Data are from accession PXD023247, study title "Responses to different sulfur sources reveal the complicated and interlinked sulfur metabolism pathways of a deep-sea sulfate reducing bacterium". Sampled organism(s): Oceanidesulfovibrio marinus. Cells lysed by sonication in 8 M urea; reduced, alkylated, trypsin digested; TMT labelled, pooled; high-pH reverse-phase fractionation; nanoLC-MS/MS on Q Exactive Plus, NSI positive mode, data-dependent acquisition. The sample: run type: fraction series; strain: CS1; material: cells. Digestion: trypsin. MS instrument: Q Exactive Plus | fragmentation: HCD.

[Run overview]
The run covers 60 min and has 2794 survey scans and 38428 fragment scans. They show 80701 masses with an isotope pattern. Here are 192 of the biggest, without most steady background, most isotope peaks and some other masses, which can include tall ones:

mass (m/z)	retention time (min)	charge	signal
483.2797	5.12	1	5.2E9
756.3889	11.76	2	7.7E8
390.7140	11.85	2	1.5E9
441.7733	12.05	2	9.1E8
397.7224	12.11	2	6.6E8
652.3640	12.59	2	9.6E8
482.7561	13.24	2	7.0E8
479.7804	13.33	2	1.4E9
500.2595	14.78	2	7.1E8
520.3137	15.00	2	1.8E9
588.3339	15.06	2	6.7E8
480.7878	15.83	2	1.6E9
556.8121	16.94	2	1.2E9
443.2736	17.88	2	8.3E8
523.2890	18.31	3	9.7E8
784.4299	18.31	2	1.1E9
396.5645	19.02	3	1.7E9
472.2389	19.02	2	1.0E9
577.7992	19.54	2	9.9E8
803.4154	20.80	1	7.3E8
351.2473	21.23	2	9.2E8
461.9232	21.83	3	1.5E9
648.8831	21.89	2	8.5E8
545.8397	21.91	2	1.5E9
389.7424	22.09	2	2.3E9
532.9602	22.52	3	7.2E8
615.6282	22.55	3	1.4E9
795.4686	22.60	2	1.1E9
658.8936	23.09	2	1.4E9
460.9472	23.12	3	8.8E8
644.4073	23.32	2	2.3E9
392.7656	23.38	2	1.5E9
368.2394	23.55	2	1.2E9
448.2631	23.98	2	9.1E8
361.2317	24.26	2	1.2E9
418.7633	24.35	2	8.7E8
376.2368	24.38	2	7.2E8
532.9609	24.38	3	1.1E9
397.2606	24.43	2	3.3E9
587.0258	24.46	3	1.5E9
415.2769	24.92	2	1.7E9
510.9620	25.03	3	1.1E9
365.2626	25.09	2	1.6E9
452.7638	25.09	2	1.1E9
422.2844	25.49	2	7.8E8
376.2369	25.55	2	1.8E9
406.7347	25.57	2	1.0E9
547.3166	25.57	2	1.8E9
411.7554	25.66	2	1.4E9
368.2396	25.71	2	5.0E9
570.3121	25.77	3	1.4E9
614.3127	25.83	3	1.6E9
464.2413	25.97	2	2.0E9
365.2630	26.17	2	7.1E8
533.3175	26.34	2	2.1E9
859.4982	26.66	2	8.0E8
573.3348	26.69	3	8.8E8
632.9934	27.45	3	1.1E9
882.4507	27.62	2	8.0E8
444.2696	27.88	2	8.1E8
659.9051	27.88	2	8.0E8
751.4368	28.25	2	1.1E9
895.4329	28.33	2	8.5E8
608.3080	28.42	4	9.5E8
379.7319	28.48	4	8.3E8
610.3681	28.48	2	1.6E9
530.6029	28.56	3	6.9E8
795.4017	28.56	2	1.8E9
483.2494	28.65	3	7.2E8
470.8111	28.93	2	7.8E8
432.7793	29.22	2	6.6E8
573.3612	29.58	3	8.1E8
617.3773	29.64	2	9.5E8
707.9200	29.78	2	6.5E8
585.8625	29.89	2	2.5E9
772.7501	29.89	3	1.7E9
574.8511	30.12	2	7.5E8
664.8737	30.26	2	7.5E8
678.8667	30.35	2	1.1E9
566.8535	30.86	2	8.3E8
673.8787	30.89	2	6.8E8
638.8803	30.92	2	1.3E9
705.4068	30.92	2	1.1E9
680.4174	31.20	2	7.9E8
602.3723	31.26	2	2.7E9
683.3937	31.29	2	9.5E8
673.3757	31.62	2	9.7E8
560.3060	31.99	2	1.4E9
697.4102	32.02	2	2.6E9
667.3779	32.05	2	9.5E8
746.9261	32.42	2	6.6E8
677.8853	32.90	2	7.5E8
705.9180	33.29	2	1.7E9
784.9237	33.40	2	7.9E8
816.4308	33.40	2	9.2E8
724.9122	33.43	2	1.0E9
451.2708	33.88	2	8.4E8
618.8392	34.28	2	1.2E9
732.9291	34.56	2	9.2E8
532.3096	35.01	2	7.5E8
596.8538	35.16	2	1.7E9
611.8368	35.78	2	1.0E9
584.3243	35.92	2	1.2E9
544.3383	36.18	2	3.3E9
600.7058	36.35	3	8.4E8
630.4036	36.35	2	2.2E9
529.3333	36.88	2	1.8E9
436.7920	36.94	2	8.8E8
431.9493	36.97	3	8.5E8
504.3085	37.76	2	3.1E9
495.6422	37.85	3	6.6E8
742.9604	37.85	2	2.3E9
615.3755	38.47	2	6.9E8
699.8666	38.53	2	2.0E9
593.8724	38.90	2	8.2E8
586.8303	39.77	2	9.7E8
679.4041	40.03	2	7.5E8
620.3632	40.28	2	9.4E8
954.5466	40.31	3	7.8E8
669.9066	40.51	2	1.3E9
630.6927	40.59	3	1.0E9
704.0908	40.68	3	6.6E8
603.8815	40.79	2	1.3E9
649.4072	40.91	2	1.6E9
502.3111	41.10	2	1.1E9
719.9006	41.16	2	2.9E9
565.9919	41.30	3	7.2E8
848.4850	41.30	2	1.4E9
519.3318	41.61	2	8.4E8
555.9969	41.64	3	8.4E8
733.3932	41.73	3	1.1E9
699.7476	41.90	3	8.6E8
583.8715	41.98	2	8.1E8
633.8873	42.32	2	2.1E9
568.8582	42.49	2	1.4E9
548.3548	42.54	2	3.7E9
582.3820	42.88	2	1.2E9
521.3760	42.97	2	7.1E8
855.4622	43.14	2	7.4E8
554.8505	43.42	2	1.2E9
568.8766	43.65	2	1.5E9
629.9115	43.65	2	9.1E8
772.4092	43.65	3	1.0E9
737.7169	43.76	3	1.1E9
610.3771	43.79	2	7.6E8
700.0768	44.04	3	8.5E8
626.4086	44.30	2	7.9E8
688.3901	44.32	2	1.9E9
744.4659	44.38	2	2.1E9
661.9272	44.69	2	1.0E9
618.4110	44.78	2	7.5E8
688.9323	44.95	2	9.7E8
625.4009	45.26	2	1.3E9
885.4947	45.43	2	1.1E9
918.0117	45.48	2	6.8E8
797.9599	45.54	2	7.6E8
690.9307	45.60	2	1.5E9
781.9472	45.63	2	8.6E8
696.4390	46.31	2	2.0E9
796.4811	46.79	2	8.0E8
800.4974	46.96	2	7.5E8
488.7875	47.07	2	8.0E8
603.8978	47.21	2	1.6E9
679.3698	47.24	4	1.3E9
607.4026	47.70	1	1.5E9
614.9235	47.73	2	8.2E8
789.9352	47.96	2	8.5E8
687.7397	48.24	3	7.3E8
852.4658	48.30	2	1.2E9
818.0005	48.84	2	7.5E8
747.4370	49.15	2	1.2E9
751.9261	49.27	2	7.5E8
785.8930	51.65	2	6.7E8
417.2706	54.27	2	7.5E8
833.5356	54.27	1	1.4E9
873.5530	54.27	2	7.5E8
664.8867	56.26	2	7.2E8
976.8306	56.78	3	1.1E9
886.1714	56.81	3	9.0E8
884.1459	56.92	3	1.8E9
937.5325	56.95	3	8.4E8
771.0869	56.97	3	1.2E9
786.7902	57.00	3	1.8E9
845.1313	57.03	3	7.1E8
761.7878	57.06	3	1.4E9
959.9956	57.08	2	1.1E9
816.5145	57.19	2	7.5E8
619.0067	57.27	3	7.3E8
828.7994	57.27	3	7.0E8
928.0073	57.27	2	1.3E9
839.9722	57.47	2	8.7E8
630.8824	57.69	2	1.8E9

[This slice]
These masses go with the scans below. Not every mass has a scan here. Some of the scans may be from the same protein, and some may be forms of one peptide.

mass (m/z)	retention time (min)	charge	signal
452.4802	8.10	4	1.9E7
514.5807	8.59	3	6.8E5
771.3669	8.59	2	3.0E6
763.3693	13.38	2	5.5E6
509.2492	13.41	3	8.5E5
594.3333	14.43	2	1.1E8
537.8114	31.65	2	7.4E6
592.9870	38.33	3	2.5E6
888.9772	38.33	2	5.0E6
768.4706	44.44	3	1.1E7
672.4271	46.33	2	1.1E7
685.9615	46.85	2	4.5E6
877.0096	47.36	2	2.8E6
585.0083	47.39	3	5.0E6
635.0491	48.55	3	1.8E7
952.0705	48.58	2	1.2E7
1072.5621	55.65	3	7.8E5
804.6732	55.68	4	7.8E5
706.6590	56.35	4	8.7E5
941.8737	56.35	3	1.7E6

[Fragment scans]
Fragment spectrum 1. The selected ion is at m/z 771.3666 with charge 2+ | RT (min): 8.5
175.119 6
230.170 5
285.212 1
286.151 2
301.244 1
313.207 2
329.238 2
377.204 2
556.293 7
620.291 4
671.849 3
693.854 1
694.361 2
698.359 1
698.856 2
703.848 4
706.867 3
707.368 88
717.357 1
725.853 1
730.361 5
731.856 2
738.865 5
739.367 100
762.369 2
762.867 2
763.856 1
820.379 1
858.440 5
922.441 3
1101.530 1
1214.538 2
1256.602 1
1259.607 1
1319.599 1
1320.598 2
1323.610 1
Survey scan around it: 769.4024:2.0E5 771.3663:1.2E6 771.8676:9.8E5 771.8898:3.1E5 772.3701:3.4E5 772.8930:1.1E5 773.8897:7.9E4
Possible peptides:
  [+229.1629]-M[+15.9949]AGDGM[+15.9949]NSTIQR, probability 0.90
Protein: Cell shape-determining protein MreB (mreB, A0A6P1ZIH9)
Peaks accounted for:
  175.12 y1
  230.17 whole tag
  286.15 y2-NH3
  377.20 b1
  556.29 b4-CH4SO
  620.29 b4
  739.37 precursor-CH4SO^2+
  762.37 precursor-H2O^2+
  762.87 precursor-NH3^2+
  858.44 y8-CH4SO
  922.44 y8
  1101.53 y11-CH4SO

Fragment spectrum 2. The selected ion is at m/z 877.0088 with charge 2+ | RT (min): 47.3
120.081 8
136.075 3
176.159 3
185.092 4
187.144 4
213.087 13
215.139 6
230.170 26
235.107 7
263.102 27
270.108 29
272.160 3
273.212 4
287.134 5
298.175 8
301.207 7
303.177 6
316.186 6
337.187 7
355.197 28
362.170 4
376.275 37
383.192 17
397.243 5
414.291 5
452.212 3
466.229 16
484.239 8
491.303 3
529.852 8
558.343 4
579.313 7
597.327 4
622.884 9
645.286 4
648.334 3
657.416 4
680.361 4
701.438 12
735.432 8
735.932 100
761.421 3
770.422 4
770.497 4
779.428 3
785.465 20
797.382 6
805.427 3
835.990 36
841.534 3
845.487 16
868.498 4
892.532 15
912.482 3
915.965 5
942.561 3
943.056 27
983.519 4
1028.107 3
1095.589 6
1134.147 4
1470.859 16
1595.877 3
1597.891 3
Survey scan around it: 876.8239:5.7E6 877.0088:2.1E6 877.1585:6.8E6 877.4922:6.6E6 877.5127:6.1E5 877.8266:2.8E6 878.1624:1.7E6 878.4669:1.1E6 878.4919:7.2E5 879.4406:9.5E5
Possible peptides:
  [+229.1629]-ALGSVLATC[+57.0215]FQK[+229.1629], probability 0.90
Protein: Ribosomal RNA small subunit methyltransferase A (rsmA, A0ABX6NEM6)
Peaks accounted for:
  120.08 F immonium
  230.17 whole tag
  273.21 a1
  301.21 b1
  376.28 y1
  414.29 b2
  558.34 b4
  657.42 b5
  770.50 b6
  841.53 b7
  868.50 precursor-NH3^2+
  912.48 y5
  983.52 y6

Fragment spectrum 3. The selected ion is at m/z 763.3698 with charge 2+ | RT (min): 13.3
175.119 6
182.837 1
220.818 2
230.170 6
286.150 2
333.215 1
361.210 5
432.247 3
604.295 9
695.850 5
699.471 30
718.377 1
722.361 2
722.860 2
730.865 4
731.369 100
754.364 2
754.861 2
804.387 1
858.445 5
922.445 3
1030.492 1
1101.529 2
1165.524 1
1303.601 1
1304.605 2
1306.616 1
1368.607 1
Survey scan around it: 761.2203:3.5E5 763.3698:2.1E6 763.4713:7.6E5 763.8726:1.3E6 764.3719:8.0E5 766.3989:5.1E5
Against scan 1, this peptide measures about 15.99 Da lighter. The peaks in common include scan 1's y1 and y8. Moved by the same mass: that scan's b1 to 361.21, b4 to 604.30.
Possible peptides:
  [+229.1629]-MAGDGM[+15.9949]NSTIQR, probability 0.90
Protein: Cell shape-determining protein MreB (mreB, A0A6P1ZIH9)
Peaks accounted for:
  175.12 y1
  230.17 whole tag
  286.15 y2-NH3
  333.22 a1
  361.21 b1
  432.25 b2
  604.30 b4
  718.38 y6
  731.37 precursor-CH4SO^2+
  754.36 precursor-H2O^2+
  754.86 precursor-NH3^2+
  858.45 y8-CH4SO
  922.45 y8
  1030.49 y10-CH4SO
  1101.53 y11-CH4SO
  1165.52 y11

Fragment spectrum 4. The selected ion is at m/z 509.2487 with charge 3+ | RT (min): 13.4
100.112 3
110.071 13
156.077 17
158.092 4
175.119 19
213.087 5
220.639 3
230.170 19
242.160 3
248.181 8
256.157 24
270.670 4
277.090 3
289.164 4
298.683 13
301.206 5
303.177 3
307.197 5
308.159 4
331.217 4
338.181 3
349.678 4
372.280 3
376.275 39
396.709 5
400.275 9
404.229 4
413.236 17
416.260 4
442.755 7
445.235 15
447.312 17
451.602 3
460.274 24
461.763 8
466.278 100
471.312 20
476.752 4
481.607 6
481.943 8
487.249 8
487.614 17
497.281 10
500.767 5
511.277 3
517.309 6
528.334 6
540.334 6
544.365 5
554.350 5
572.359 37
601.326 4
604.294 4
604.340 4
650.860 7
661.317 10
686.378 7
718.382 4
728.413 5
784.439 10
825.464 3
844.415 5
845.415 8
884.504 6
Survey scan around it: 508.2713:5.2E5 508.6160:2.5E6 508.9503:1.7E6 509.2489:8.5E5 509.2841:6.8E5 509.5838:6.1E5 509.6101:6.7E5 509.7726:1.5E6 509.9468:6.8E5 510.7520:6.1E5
The same neutral mass as scan 3, at another charge and at about the same time. Recurring here: that scan's b4, y1 and y6.
Possible peptides:
  [+229.1629]-MAGDGM[+15.9949]NSTIQR, probability 0.90
Protein: Cell shape-determining protein MreB (mreB, A0A6P1ZIH9)
Peaks accounted for:
  158.09 y1-NH3
  175.12 y1
  230.17 whole tag
  303.18 y2
  416.26 y3
  517.31 y4
  604.29 b4
  604.34 y5
  661.32 b5
  718.38 y6

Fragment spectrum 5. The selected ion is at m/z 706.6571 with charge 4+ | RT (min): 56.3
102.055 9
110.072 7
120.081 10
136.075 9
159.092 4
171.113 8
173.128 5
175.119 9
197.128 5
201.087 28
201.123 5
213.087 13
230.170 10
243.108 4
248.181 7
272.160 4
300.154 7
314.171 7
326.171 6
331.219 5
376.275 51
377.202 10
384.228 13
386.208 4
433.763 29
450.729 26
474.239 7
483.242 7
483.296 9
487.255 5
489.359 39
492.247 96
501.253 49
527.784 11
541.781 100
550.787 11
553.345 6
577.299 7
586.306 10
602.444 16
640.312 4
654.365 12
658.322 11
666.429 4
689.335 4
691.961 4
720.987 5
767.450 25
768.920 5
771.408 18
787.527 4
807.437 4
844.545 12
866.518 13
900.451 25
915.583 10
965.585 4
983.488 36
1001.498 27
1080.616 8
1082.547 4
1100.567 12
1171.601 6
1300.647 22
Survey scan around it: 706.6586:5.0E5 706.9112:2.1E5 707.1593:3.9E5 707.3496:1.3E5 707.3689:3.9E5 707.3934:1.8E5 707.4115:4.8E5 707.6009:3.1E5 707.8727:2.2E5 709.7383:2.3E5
Possible peptides:
  [+229.1629]-TPPELVVDVGQNGM[+15.9949]LLAGGGALLK[+229.1629], probability 0.99
Protein: Cell shape-determining protein MreB (mreB, A0A6P1ZIH9)
Peaks accounted for:
  102.06 E immonium
  230.17 whole tag
  243.11 int. AGGG
  314.17 int. VVD
  331.22 b1
  376.28 y1
  489.36 y2
  602.44 y3
  654.37 b4
  767.45 b5
  787.53 y6
  844.55 y7
  866.52 b6
  915.58 y8
  965.59 b7
  1080.62 b8

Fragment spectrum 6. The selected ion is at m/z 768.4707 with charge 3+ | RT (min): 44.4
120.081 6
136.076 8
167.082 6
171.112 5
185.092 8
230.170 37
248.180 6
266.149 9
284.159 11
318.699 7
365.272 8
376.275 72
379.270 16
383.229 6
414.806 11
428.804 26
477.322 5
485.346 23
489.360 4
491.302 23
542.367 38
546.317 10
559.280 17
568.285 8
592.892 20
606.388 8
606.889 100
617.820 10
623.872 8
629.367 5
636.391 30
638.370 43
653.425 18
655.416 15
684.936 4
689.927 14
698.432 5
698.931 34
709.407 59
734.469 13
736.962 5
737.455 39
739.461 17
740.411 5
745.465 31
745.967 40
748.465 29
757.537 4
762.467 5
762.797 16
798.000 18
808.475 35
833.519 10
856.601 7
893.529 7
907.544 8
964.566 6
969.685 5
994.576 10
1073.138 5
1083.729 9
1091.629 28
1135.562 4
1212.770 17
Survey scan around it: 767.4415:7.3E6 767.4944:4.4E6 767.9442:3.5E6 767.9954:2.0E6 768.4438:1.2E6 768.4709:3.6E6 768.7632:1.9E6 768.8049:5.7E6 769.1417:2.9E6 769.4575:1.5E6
Possible peptides:
  [+229.1629]-K[+229.1629]GIVLNEPSVVAFDK[+229.1629], probability 0.99
Protein: Cell shape-determining protein MreB (mreB, A0A6P1ZIH9)
Peaks accounted for:
  120.08 F immonium
  167.08 int. PS-H2O
  171.11 int. GI
  185.09 int. PS
  230.17 whole tag
  266.15 int. PSV-H2O
  284.16 int. PSV
  376.28 y1
  379.27 b3^2+
  383.23 int. PSVV
  428.80 b4^2+
  485.35 b5^2+
  491.30 y2
  542.37 b6^2+
  546.32 y8^2+
  606.89 b7^2+
  638.37 y3
  655.42 b8^2+
  689.93 b9-H2O^2+
  698.93 b9^2+
  709.41 y4
  739.46 b10-H2O^2+
  748.47 b10^2+
  757.54 b3
  762.47 precursor-H2O^3+
  762.80 precursor-NH3^3+
  798.00 b11^2+
  808.48 y5
  833.52 b12^2+
  856.60 b4
  907.54 y6
  964.57 b14^2+
  969.69 b5
  994.58 y7
  1083.73 b6
  1091.63 y8
  1212.77 b7

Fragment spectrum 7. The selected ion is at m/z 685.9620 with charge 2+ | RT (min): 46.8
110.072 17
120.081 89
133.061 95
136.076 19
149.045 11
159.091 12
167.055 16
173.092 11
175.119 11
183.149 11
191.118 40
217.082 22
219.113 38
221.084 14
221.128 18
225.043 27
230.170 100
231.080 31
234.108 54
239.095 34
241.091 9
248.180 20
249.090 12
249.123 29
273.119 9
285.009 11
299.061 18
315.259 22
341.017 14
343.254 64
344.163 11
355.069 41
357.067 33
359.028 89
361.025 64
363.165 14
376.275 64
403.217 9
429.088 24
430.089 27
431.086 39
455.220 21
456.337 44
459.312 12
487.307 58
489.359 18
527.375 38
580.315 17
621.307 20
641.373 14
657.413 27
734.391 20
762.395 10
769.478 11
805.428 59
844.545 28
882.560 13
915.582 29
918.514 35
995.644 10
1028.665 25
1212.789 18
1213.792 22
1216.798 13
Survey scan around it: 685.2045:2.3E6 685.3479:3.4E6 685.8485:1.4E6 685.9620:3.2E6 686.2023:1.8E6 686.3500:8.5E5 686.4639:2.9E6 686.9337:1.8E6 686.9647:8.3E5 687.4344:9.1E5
Relative to scan 5, the neutral mass is about 1452.69 Da lighter. The peaks in common include scan 5's y1, y2, y7 and y8.
Possible peptides:
  [+229.1629]-LLAGGGALLK[+229.1629], probability 0.99
Protein: Cell shape-determining protein MreB (mreB, A0A6P1ZIH9)
Peaks accounted for:
  230.17 whole tag
  315.26 a1
  343.25 b1
  376.28 y1
  456.34 b2
  489.36 y2
  527.38 b3
  769.48 b7
  844.55 y7
  882.56 b8
  915.58 y8
  995.64 b9
  1028.67 y9

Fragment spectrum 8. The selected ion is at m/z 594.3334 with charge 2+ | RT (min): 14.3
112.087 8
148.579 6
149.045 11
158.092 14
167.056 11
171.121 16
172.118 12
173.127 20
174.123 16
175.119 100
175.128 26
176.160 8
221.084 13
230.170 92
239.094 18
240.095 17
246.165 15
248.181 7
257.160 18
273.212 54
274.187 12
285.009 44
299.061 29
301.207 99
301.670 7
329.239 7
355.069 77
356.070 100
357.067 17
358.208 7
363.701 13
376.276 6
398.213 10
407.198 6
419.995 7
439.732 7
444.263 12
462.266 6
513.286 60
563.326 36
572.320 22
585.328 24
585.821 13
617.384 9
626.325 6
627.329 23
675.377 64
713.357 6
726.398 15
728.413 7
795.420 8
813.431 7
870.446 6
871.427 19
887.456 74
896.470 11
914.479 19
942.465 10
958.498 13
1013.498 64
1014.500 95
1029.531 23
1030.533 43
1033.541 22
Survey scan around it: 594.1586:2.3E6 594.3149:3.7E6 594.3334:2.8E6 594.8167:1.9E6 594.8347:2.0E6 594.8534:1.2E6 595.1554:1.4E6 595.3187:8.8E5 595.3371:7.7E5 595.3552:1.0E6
Possible peptides:
  [+229.1629]-APDNVSTVR, probability 0.99
Protein: Cell shape-determining protein MreB (mreB, A0A6P1ZIH9)
Peaks accounted for:
  112.09 R-NH3 immonium
  158.09 y1-NH3
  175.12 y1
  230.17 whole tag
  257.16 y2-NH3
  273.21 a1
  274.19 y2
  301.21 b1
  358.21 y3-NH3
  462.27 y4
  513.29 b3
  585.33 precursor-H2O^2+
  585.82 precursor-NH3^2+
  627.33 b4
  675.38 y6
  726.40 b5
  795.42 b6-H2O
  813.43 b6
  887.46 y8
  896.47 b7-H2O
  914.48 b7

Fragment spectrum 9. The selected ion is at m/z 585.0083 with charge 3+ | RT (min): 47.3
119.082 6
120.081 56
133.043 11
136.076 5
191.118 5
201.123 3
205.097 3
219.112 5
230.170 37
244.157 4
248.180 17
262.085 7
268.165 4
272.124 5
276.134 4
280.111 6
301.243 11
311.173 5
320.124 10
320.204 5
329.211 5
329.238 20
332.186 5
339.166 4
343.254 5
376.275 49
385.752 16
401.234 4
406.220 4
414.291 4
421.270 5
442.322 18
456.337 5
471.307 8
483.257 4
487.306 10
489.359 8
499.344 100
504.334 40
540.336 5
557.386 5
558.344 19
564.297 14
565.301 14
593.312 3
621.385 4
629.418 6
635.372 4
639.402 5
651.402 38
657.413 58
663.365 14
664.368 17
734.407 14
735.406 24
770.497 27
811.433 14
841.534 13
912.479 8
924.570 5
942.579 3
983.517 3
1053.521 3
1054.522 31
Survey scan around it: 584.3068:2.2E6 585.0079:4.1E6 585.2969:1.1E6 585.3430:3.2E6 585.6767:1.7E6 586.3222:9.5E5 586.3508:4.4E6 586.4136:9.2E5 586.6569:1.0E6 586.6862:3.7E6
Same neutral mass as scan 2, in a different charge state and at about the same time. Shared peaks include that scan's b2, b4, b5, b6, b7, y1, y5 and y6.
Possible peptides:
  [+229.1629]-ALGSVLATC[+57.0215]FQK[+229.1629], probability 0.98
Protein: Ribosomal RNA small subunit methyltransferase A (rsmA, A0ABX6NEM6)
Peaks accounted for:
  120.08 F immonium
  133.04 C(cam) immonium
  230.17 whole tag
  244.16 y2-NH3^2+
  262.09 int. TC[+57.0215]
  276.13 int. FQ
  376.28 y1
  406.22 y4^2+
  414.29 b2
  471.31 b3
  483.26 y6-H2O^2+
  487.31 y2-NH3
  504.33 y2
  540.34 b4-H2O
  558.34 b4
  629.42 a5
  639.40 b5-H2O
  651.40 y3
  657.41 b5
  770.50 b6
  811.43 y4
  841.53 b7
  912.48 y5
  924.57 b8-H2O
  942.58 b8
  983.52 y6

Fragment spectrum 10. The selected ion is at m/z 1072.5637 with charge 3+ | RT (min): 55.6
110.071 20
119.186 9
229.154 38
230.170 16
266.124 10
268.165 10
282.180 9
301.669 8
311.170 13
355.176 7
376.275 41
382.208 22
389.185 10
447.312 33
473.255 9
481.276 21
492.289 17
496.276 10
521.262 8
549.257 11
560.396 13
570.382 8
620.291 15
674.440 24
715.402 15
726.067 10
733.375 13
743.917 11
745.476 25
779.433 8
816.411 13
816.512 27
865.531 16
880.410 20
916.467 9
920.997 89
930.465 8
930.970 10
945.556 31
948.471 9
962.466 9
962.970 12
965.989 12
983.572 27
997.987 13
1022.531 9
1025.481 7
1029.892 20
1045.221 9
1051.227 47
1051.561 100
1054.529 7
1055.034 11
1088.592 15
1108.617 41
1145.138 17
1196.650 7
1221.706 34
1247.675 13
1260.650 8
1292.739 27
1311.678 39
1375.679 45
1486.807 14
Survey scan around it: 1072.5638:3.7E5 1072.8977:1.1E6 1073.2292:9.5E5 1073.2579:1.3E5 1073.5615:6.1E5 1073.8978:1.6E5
Possible peptides:
  [+229.1629]-NEM[+15.9949]M[+15.9949]LPAVLDPWAGHALYEAANLAK[+229.1629], probability 0.98
Protein: Electron transfer flavoprotein subunit beta (DQK91_00990, A0A6P1ZL71)
Peaks accounted for:
  110.07 H immonium
  230.17 whole tag
  266.12 int. AGH
  268.17 int. PAV
  282.18 int. LPA
  355.18 int. PWA
  376.28 y1
  447.31 y2
  473.26 b2
  496.28 int. PAVLD
  549.26 int. PWAGH
  560.40 y3
  620.29 b3
  674.44 y4
  715.40 y11^2+
  743.92 y12^2+
  745.48 y5
  779.43 y13^2+
  816.41 b5-CH4SO
  816.51 y6
  880.41 b5
  921.00 y15^2+
  945.56 y7
  962.47 b15^2+
  962.97 b15^2+ isotope
  997.99 b16^2+
  1051.23 precursor-CH4SO^3+
  1051.56 precursor-CH4SO^3+ isotope
  1054.53 b17^2+
  1055.03 b17^2+ isotope
  1108.62 y8
  1196.65 b9-CH4SO
  1221.71 y9
  1260.65 b9
  1292.74 y10
  1311.68 b10-CH4SO
  1375.68 b10
  1486.81 y12

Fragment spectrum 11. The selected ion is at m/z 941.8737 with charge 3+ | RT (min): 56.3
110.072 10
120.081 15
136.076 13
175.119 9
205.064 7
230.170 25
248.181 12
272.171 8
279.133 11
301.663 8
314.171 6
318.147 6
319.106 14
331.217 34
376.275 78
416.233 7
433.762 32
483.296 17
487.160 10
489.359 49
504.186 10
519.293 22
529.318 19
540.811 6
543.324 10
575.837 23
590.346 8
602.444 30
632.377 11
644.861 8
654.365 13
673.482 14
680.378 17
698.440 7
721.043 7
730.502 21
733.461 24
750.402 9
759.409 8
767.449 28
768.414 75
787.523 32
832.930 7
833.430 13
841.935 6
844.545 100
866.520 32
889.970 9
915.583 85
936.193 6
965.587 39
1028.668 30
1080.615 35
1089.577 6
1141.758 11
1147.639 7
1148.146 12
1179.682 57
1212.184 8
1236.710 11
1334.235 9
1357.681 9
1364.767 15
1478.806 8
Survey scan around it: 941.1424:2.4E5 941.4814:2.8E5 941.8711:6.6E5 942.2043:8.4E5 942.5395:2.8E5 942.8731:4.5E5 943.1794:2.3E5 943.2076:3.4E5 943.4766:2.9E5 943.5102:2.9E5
Same neutral mass as scan 5, at another charge and at about the same time. Shared peaks include scan 5's b7, b8, y1, y2, y3, y6, y7 and y8.
Possible peptides:
  [+229.1629]-TPPELVVDVGQNGM[+15.9949]LLAGGGALLK[+229.1629], probability 0.99
Protein: Cell shape-determining protein MreB (mreB, A0A6P1ZIH9)
Peaks accounted for:
  205.06 int. GM[+15.9949]
  230.17 whole tag
  314.17 int. VVD
  318.15 int. GM[+15.9949]L
  319.11 int. NGM[+15.9949]
  331.22 b1
  376.28 y1
  489.36 y2
  602.44 y3
  654.37 b4
  673.48 y4
  730.50 y5
  767.45 b5
  787.52 y6
  844.55 y7
  866.52 b6
  915.58 y8
  936.19 precursor-NH3^3+
  965.59 b7
  1028.67 y9
  1080.62 b8
  1141.76 y10
  1179.68 b9
  1236.71 b10
  1364.77 b11
  1478.81 b12

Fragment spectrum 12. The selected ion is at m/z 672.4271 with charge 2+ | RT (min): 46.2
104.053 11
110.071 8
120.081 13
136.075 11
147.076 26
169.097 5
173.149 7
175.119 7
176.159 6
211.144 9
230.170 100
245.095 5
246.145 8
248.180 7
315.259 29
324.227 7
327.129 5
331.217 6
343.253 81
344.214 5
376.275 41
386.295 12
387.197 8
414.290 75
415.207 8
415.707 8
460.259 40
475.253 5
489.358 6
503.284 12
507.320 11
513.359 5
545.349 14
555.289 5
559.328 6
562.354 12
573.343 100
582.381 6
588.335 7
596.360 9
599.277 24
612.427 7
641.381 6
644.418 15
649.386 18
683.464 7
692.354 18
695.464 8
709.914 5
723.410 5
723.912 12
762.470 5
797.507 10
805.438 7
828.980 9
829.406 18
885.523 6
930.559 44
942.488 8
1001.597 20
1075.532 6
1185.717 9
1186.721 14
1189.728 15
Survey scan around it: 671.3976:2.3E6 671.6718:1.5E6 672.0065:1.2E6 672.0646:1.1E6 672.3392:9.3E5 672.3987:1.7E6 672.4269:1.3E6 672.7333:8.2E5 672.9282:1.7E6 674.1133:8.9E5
Possible peptides:
  [+229.1629]-LAPALSWK[+229.1629], probability 0.99
Protein: Ribosomal RNA small subunit methyltransferase A (rsmA, A0ABX6NEM6)
Peaks accounted for:
  230.17 whole tag
  315.26 a1
  343.25 b1
  376.28 y1
  386.30 a2
  414.29 b2
  555.29 int. PALSW
  562.35 y2
  582.38 b4
  649.39 y3
  695.46 b5
  762.47 y4
  930.56 y6
  1001.60 y7

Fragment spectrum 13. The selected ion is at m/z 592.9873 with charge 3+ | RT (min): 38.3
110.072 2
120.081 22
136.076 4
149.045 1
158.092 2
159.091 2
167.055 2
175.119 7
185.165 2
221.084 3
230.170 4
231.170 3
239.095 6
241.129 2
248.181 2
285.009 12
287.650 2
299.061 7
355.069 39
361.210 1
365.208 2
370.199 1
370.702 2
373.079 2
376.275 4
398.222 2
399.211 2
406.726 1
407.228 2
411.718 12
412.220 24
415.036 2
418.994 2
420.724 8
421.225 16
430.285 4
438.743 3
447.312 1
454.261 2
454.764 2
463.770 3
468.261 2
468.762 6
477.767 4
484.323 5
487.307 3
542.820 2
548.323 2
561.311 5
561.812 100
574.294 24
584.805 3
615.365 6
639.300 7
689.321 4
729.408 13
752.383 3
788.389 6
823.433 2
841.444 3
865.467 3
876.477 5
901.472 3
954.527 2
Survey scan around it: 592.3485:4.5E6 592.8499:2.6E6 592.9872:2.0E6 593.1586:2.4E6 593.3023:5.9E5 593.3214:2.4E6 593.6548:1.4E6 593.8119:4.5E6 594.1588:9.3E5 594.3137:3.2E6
Possible peptides:
  [+229.1629]-SLGQNFLVDPNTSR, probability 0.99
Protein: Ribosomal RNA small subunit methyltransferase A (rsmA, A0ABX6NEM6)
Peaks accounted for:
  120.08 F immonium
  158.09 y1-NH3
  175.12 y1
  230.17 whole tag
  287.65 y5^2+
  430.29 b2
  487.31 b3
  574.29 y5
  615.37 b4
  689.32 y6
  729.41 b5
  788.39 y7
  876.48 b6
  901.47 y8

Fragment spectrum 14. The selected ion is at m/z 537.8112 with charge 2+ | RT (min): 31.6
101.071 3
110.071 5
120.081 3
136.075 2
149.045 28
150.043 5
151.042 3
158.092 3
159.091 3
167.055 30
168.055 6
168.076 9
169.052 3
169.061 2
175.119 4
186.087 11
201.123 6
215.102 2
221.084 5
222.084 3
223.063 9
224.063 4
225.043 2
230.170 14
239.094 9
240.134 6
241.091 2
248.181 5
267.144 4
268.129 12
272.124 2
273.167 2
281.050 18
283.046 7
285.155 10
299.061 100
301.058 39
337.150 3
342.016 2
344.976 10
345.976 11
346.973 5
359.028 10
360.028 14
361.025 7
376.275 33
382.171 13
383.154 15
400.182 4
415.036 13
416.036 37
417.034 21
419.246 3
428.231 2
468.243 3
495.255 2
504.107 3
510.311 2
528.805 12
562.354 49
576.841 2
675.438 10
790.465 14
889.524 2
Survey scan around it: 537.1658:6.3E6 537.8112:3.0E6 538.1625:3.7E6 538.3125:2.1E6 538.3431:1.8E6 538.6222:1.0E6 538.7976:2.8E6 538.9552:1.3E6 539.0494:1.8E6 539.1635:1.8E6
Possible peptides:
  QGVDIWK[+229.1629], probability 0.99
Protein: DUF296 domain-containing protein (DQK91_12945, A0A6P1ZEI9)
Peaks accounted for:
  101.07 a1
  158.09 a2
  159.09 W immonium
  168.08 b2-H2O
  169.06 b2-NH3
  186.09 b2
  230.17 whole tag
  267.14 b3-H2O
  268.13 b3-NH3
  272.12 int. GVD
  285.16 b3
  376.28 y1
  382.17 b4-H2O
  383.15 b4-NH3
  400.18 b4
  495.26 b5-H2O
  528.81 precursor-H2O^2+
  562.35 y2
  675.44 y3
  790.47 y4

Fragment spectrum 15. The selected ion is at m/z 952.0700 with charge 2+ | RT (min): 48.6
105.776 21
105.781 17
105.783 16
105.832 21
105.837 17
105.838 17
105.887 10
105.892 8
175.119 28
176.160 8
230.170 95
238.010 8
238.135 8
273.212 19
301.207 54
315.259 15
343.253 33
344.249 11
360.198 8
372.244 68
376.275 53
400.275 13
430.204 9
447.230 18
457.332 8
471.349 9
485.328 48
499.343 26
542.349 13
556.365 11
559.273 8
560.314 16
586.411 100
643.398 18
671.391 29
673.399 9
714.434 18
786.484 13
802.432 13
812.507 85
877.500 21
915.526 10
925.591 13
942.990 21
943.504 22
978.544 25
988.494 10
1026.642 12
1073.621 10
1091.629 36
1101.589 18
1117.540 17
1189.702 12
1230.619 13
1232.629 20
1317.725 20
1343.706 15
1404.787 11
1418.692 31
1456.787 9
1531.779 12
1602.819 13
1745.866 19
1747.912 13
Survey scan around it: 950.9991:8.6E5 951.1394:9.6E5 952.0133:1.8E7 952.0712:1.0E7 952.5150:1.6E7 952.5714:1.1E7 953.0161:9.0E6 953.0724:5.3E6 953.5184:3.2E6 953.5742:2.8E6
Possible peptides:
  [+229.1629]-IGVGSAYTLPEPLK[+229.1629], probability 0.99
Protein: Cell shape-determining protein MreB (mreB, A0A6P1ZIH9)
Peaks accounted for:
  230.17 whole tag
  315.26 a1
  343.25 b1
  376.28 y1
  400.28 b2
  471.35 a3
  499.34 b3
  556.37 b4
  586.41 y3
  643.40 b5
  714.43 b6
  812.51 y5
  877.50 b7
  925.59 y6
  978.54 b8
  1026.64 y7
  1073.62 b9-H2O
  1091.63 b9
  1189.70 y8
  1317.73 b11
  1404.79 y11
Probable co-eluting peptide: [+229.1629]-AALGEMGEELILSGQR (2+, m/z 952.01): y1 175.12, y3 360.20, b2 372.24, y4 447.23, b3 485.33, b4 542.35, y5 560.31, b5 671.39, y6 673.40, y7 786.48, b6 802.43, y8 915.53, b8 988.49, y10 1101.59, b9 1117.54, b10 1230.62, y11 1232.63, b11 1343.71, y13 1418.69, b12 1456.79, y14 1531.78, y15 1602.82

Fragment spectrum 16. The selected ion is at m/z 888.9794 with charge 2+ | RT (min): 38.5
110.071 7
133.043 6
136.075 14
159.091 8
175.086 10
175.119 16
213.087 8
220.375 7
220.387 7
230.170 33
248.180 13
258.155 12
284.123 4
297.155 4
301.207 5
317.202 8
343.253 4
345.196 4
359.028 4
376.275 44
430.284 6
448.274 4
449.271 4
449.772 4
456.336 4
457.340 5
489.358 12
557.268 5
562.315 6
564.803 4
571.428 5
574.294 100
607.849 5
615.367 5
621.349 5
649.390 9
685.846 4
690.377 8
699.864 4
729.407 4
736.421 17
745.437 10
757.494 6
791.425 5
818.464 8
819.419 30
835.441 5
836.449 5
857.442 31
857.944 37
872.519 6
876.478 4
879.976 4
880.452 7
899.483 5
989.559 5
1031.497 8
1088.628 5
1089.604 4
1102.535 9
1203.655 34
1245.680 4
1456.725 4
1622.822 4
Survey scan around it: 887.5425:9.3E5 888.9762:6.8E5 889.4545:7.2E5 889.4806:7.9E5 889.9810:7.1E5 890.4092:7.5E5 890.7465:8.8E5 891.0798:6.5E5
The same neutral mass as scan 13, at another charge and at about the same time. The peaks in common include scan 13's b2, b4, b5, b6, y1 and y5.
Possible peptides:
  [+229.1629]-SLGQNFLVDPNTSR, probability 0.99
Protein: Ribosomal RNA small subunit methyltransferase A (rsmA, A0ABX6NEM6)
Peaks accounted for:
  175.12 y1
  230.17 whole tag
  317.20 b1
  430.28 b2
  557.27 y5-NH3
  574.29 y5
  615.37 b4
  729.41 b5
  876.48 b6
  879.98 precursor-H2O^2+
  989.56 b7
  1088.63 b8
  1203.66 b9

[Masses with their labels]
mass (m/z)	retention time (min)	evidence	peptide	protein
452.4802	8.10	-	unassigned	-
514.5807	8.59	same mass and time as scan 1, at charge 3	[+229.1629]-M[+15.9949]AGDGM[+15.9949]NSTIQR	mreB
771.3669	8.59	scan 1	[+229.1629]-M[+15.9949]AGDGM[+15.9949]NSTIQR	mreB
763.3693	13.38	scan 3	[+229.1629]-MAGDGM[+15.9949]NSTIQR	mreB
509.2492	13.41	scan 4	[+229.1629]-MAGDGM[+15.9949]NSTIQR	mreB
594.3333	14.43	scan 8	[+229.1629]-APDNVSTVR	mreB
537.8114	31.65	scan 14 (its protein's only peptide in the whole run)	QGVDIWK[+229.1629]	DUF296 domain-containing protein (A0A6P1ZEI9) (rests on one peptide)
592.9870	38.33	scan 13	[+229.1629]-SLGQNFLVDPNTSR	rsmA
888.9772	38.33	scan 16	[+229.1629]-SLGQNFLVDPNTSR	rsmA
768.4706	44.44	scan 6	[+229.1629]-K[+229.1629]GIVLNEPSVVAFDK[+229.1629]	mreB
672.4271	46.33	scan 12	[+229.1629]-LAPALSWK[+229.1629]	rsmA
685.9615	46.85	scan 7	[+229.1629]-LLAGGGALLK[+229.1629]	mreB
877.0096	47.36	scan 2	[+229.1629]-ALGSVLATC[+57.0215]FQK[+229.1629]	rsmA
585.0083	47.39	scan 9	[+229.1629]-ALGSVLATC[+57.0215]FQK[+229.1629]	rsmA
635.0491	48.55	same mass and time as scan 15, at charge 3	[+229.1629]-IGVGSAYTLPEPLK[+229.1629]	mreB
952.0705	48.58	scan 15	[+229.1629]-IGVGSAYTLPEPLK[+229.1629]	mreB
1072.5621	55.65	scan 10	[+229.1629]-NEM[+15.9949]M[+15.9949]LPAVLDPWAGHALYEAANLAK[+229.1629]	Electron transfer flavoprotein subunit beta (A0A6P1ZL71)
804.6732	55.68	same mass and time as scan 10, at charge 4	[+229.1629]-NEM[+15.9949]M[+15.9949]LPAVLDPWAGHALYEAANLAK[+229.1629]	Electron transfer flavoprotein subunit beta (A0A6P1ZL71)
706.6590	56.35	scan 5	[+229.1629]-TPPELVVDVGQNGM[+15.9949]LLAGGGALLK[+229.1629]	mreB
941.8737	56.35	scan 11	[+229.1629]-TPPELVVDVGQNGM[+15.9949]LLAGGGALLK[+229.1629]	mreB

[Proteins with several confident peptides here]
- Scans 1, 3, 4, 5, 6, 7, 8, 11 and 15: 6 peptides of Cell shape-determining protein MreB (mreB, A0A6P1ZIH9). These scans cover residues 30-44, 63-71, 185-196, 216-229 and 274-297 of its 341 residues.
- Scans 2, 9, 12, 13 and 16: 3 peptides of Ribosomal RNA small subunit methyltransferase A (rsmA, A0ABX6NEM6). These scans cover residues 16-29, 100-107 and 204-215 of its 268 residues.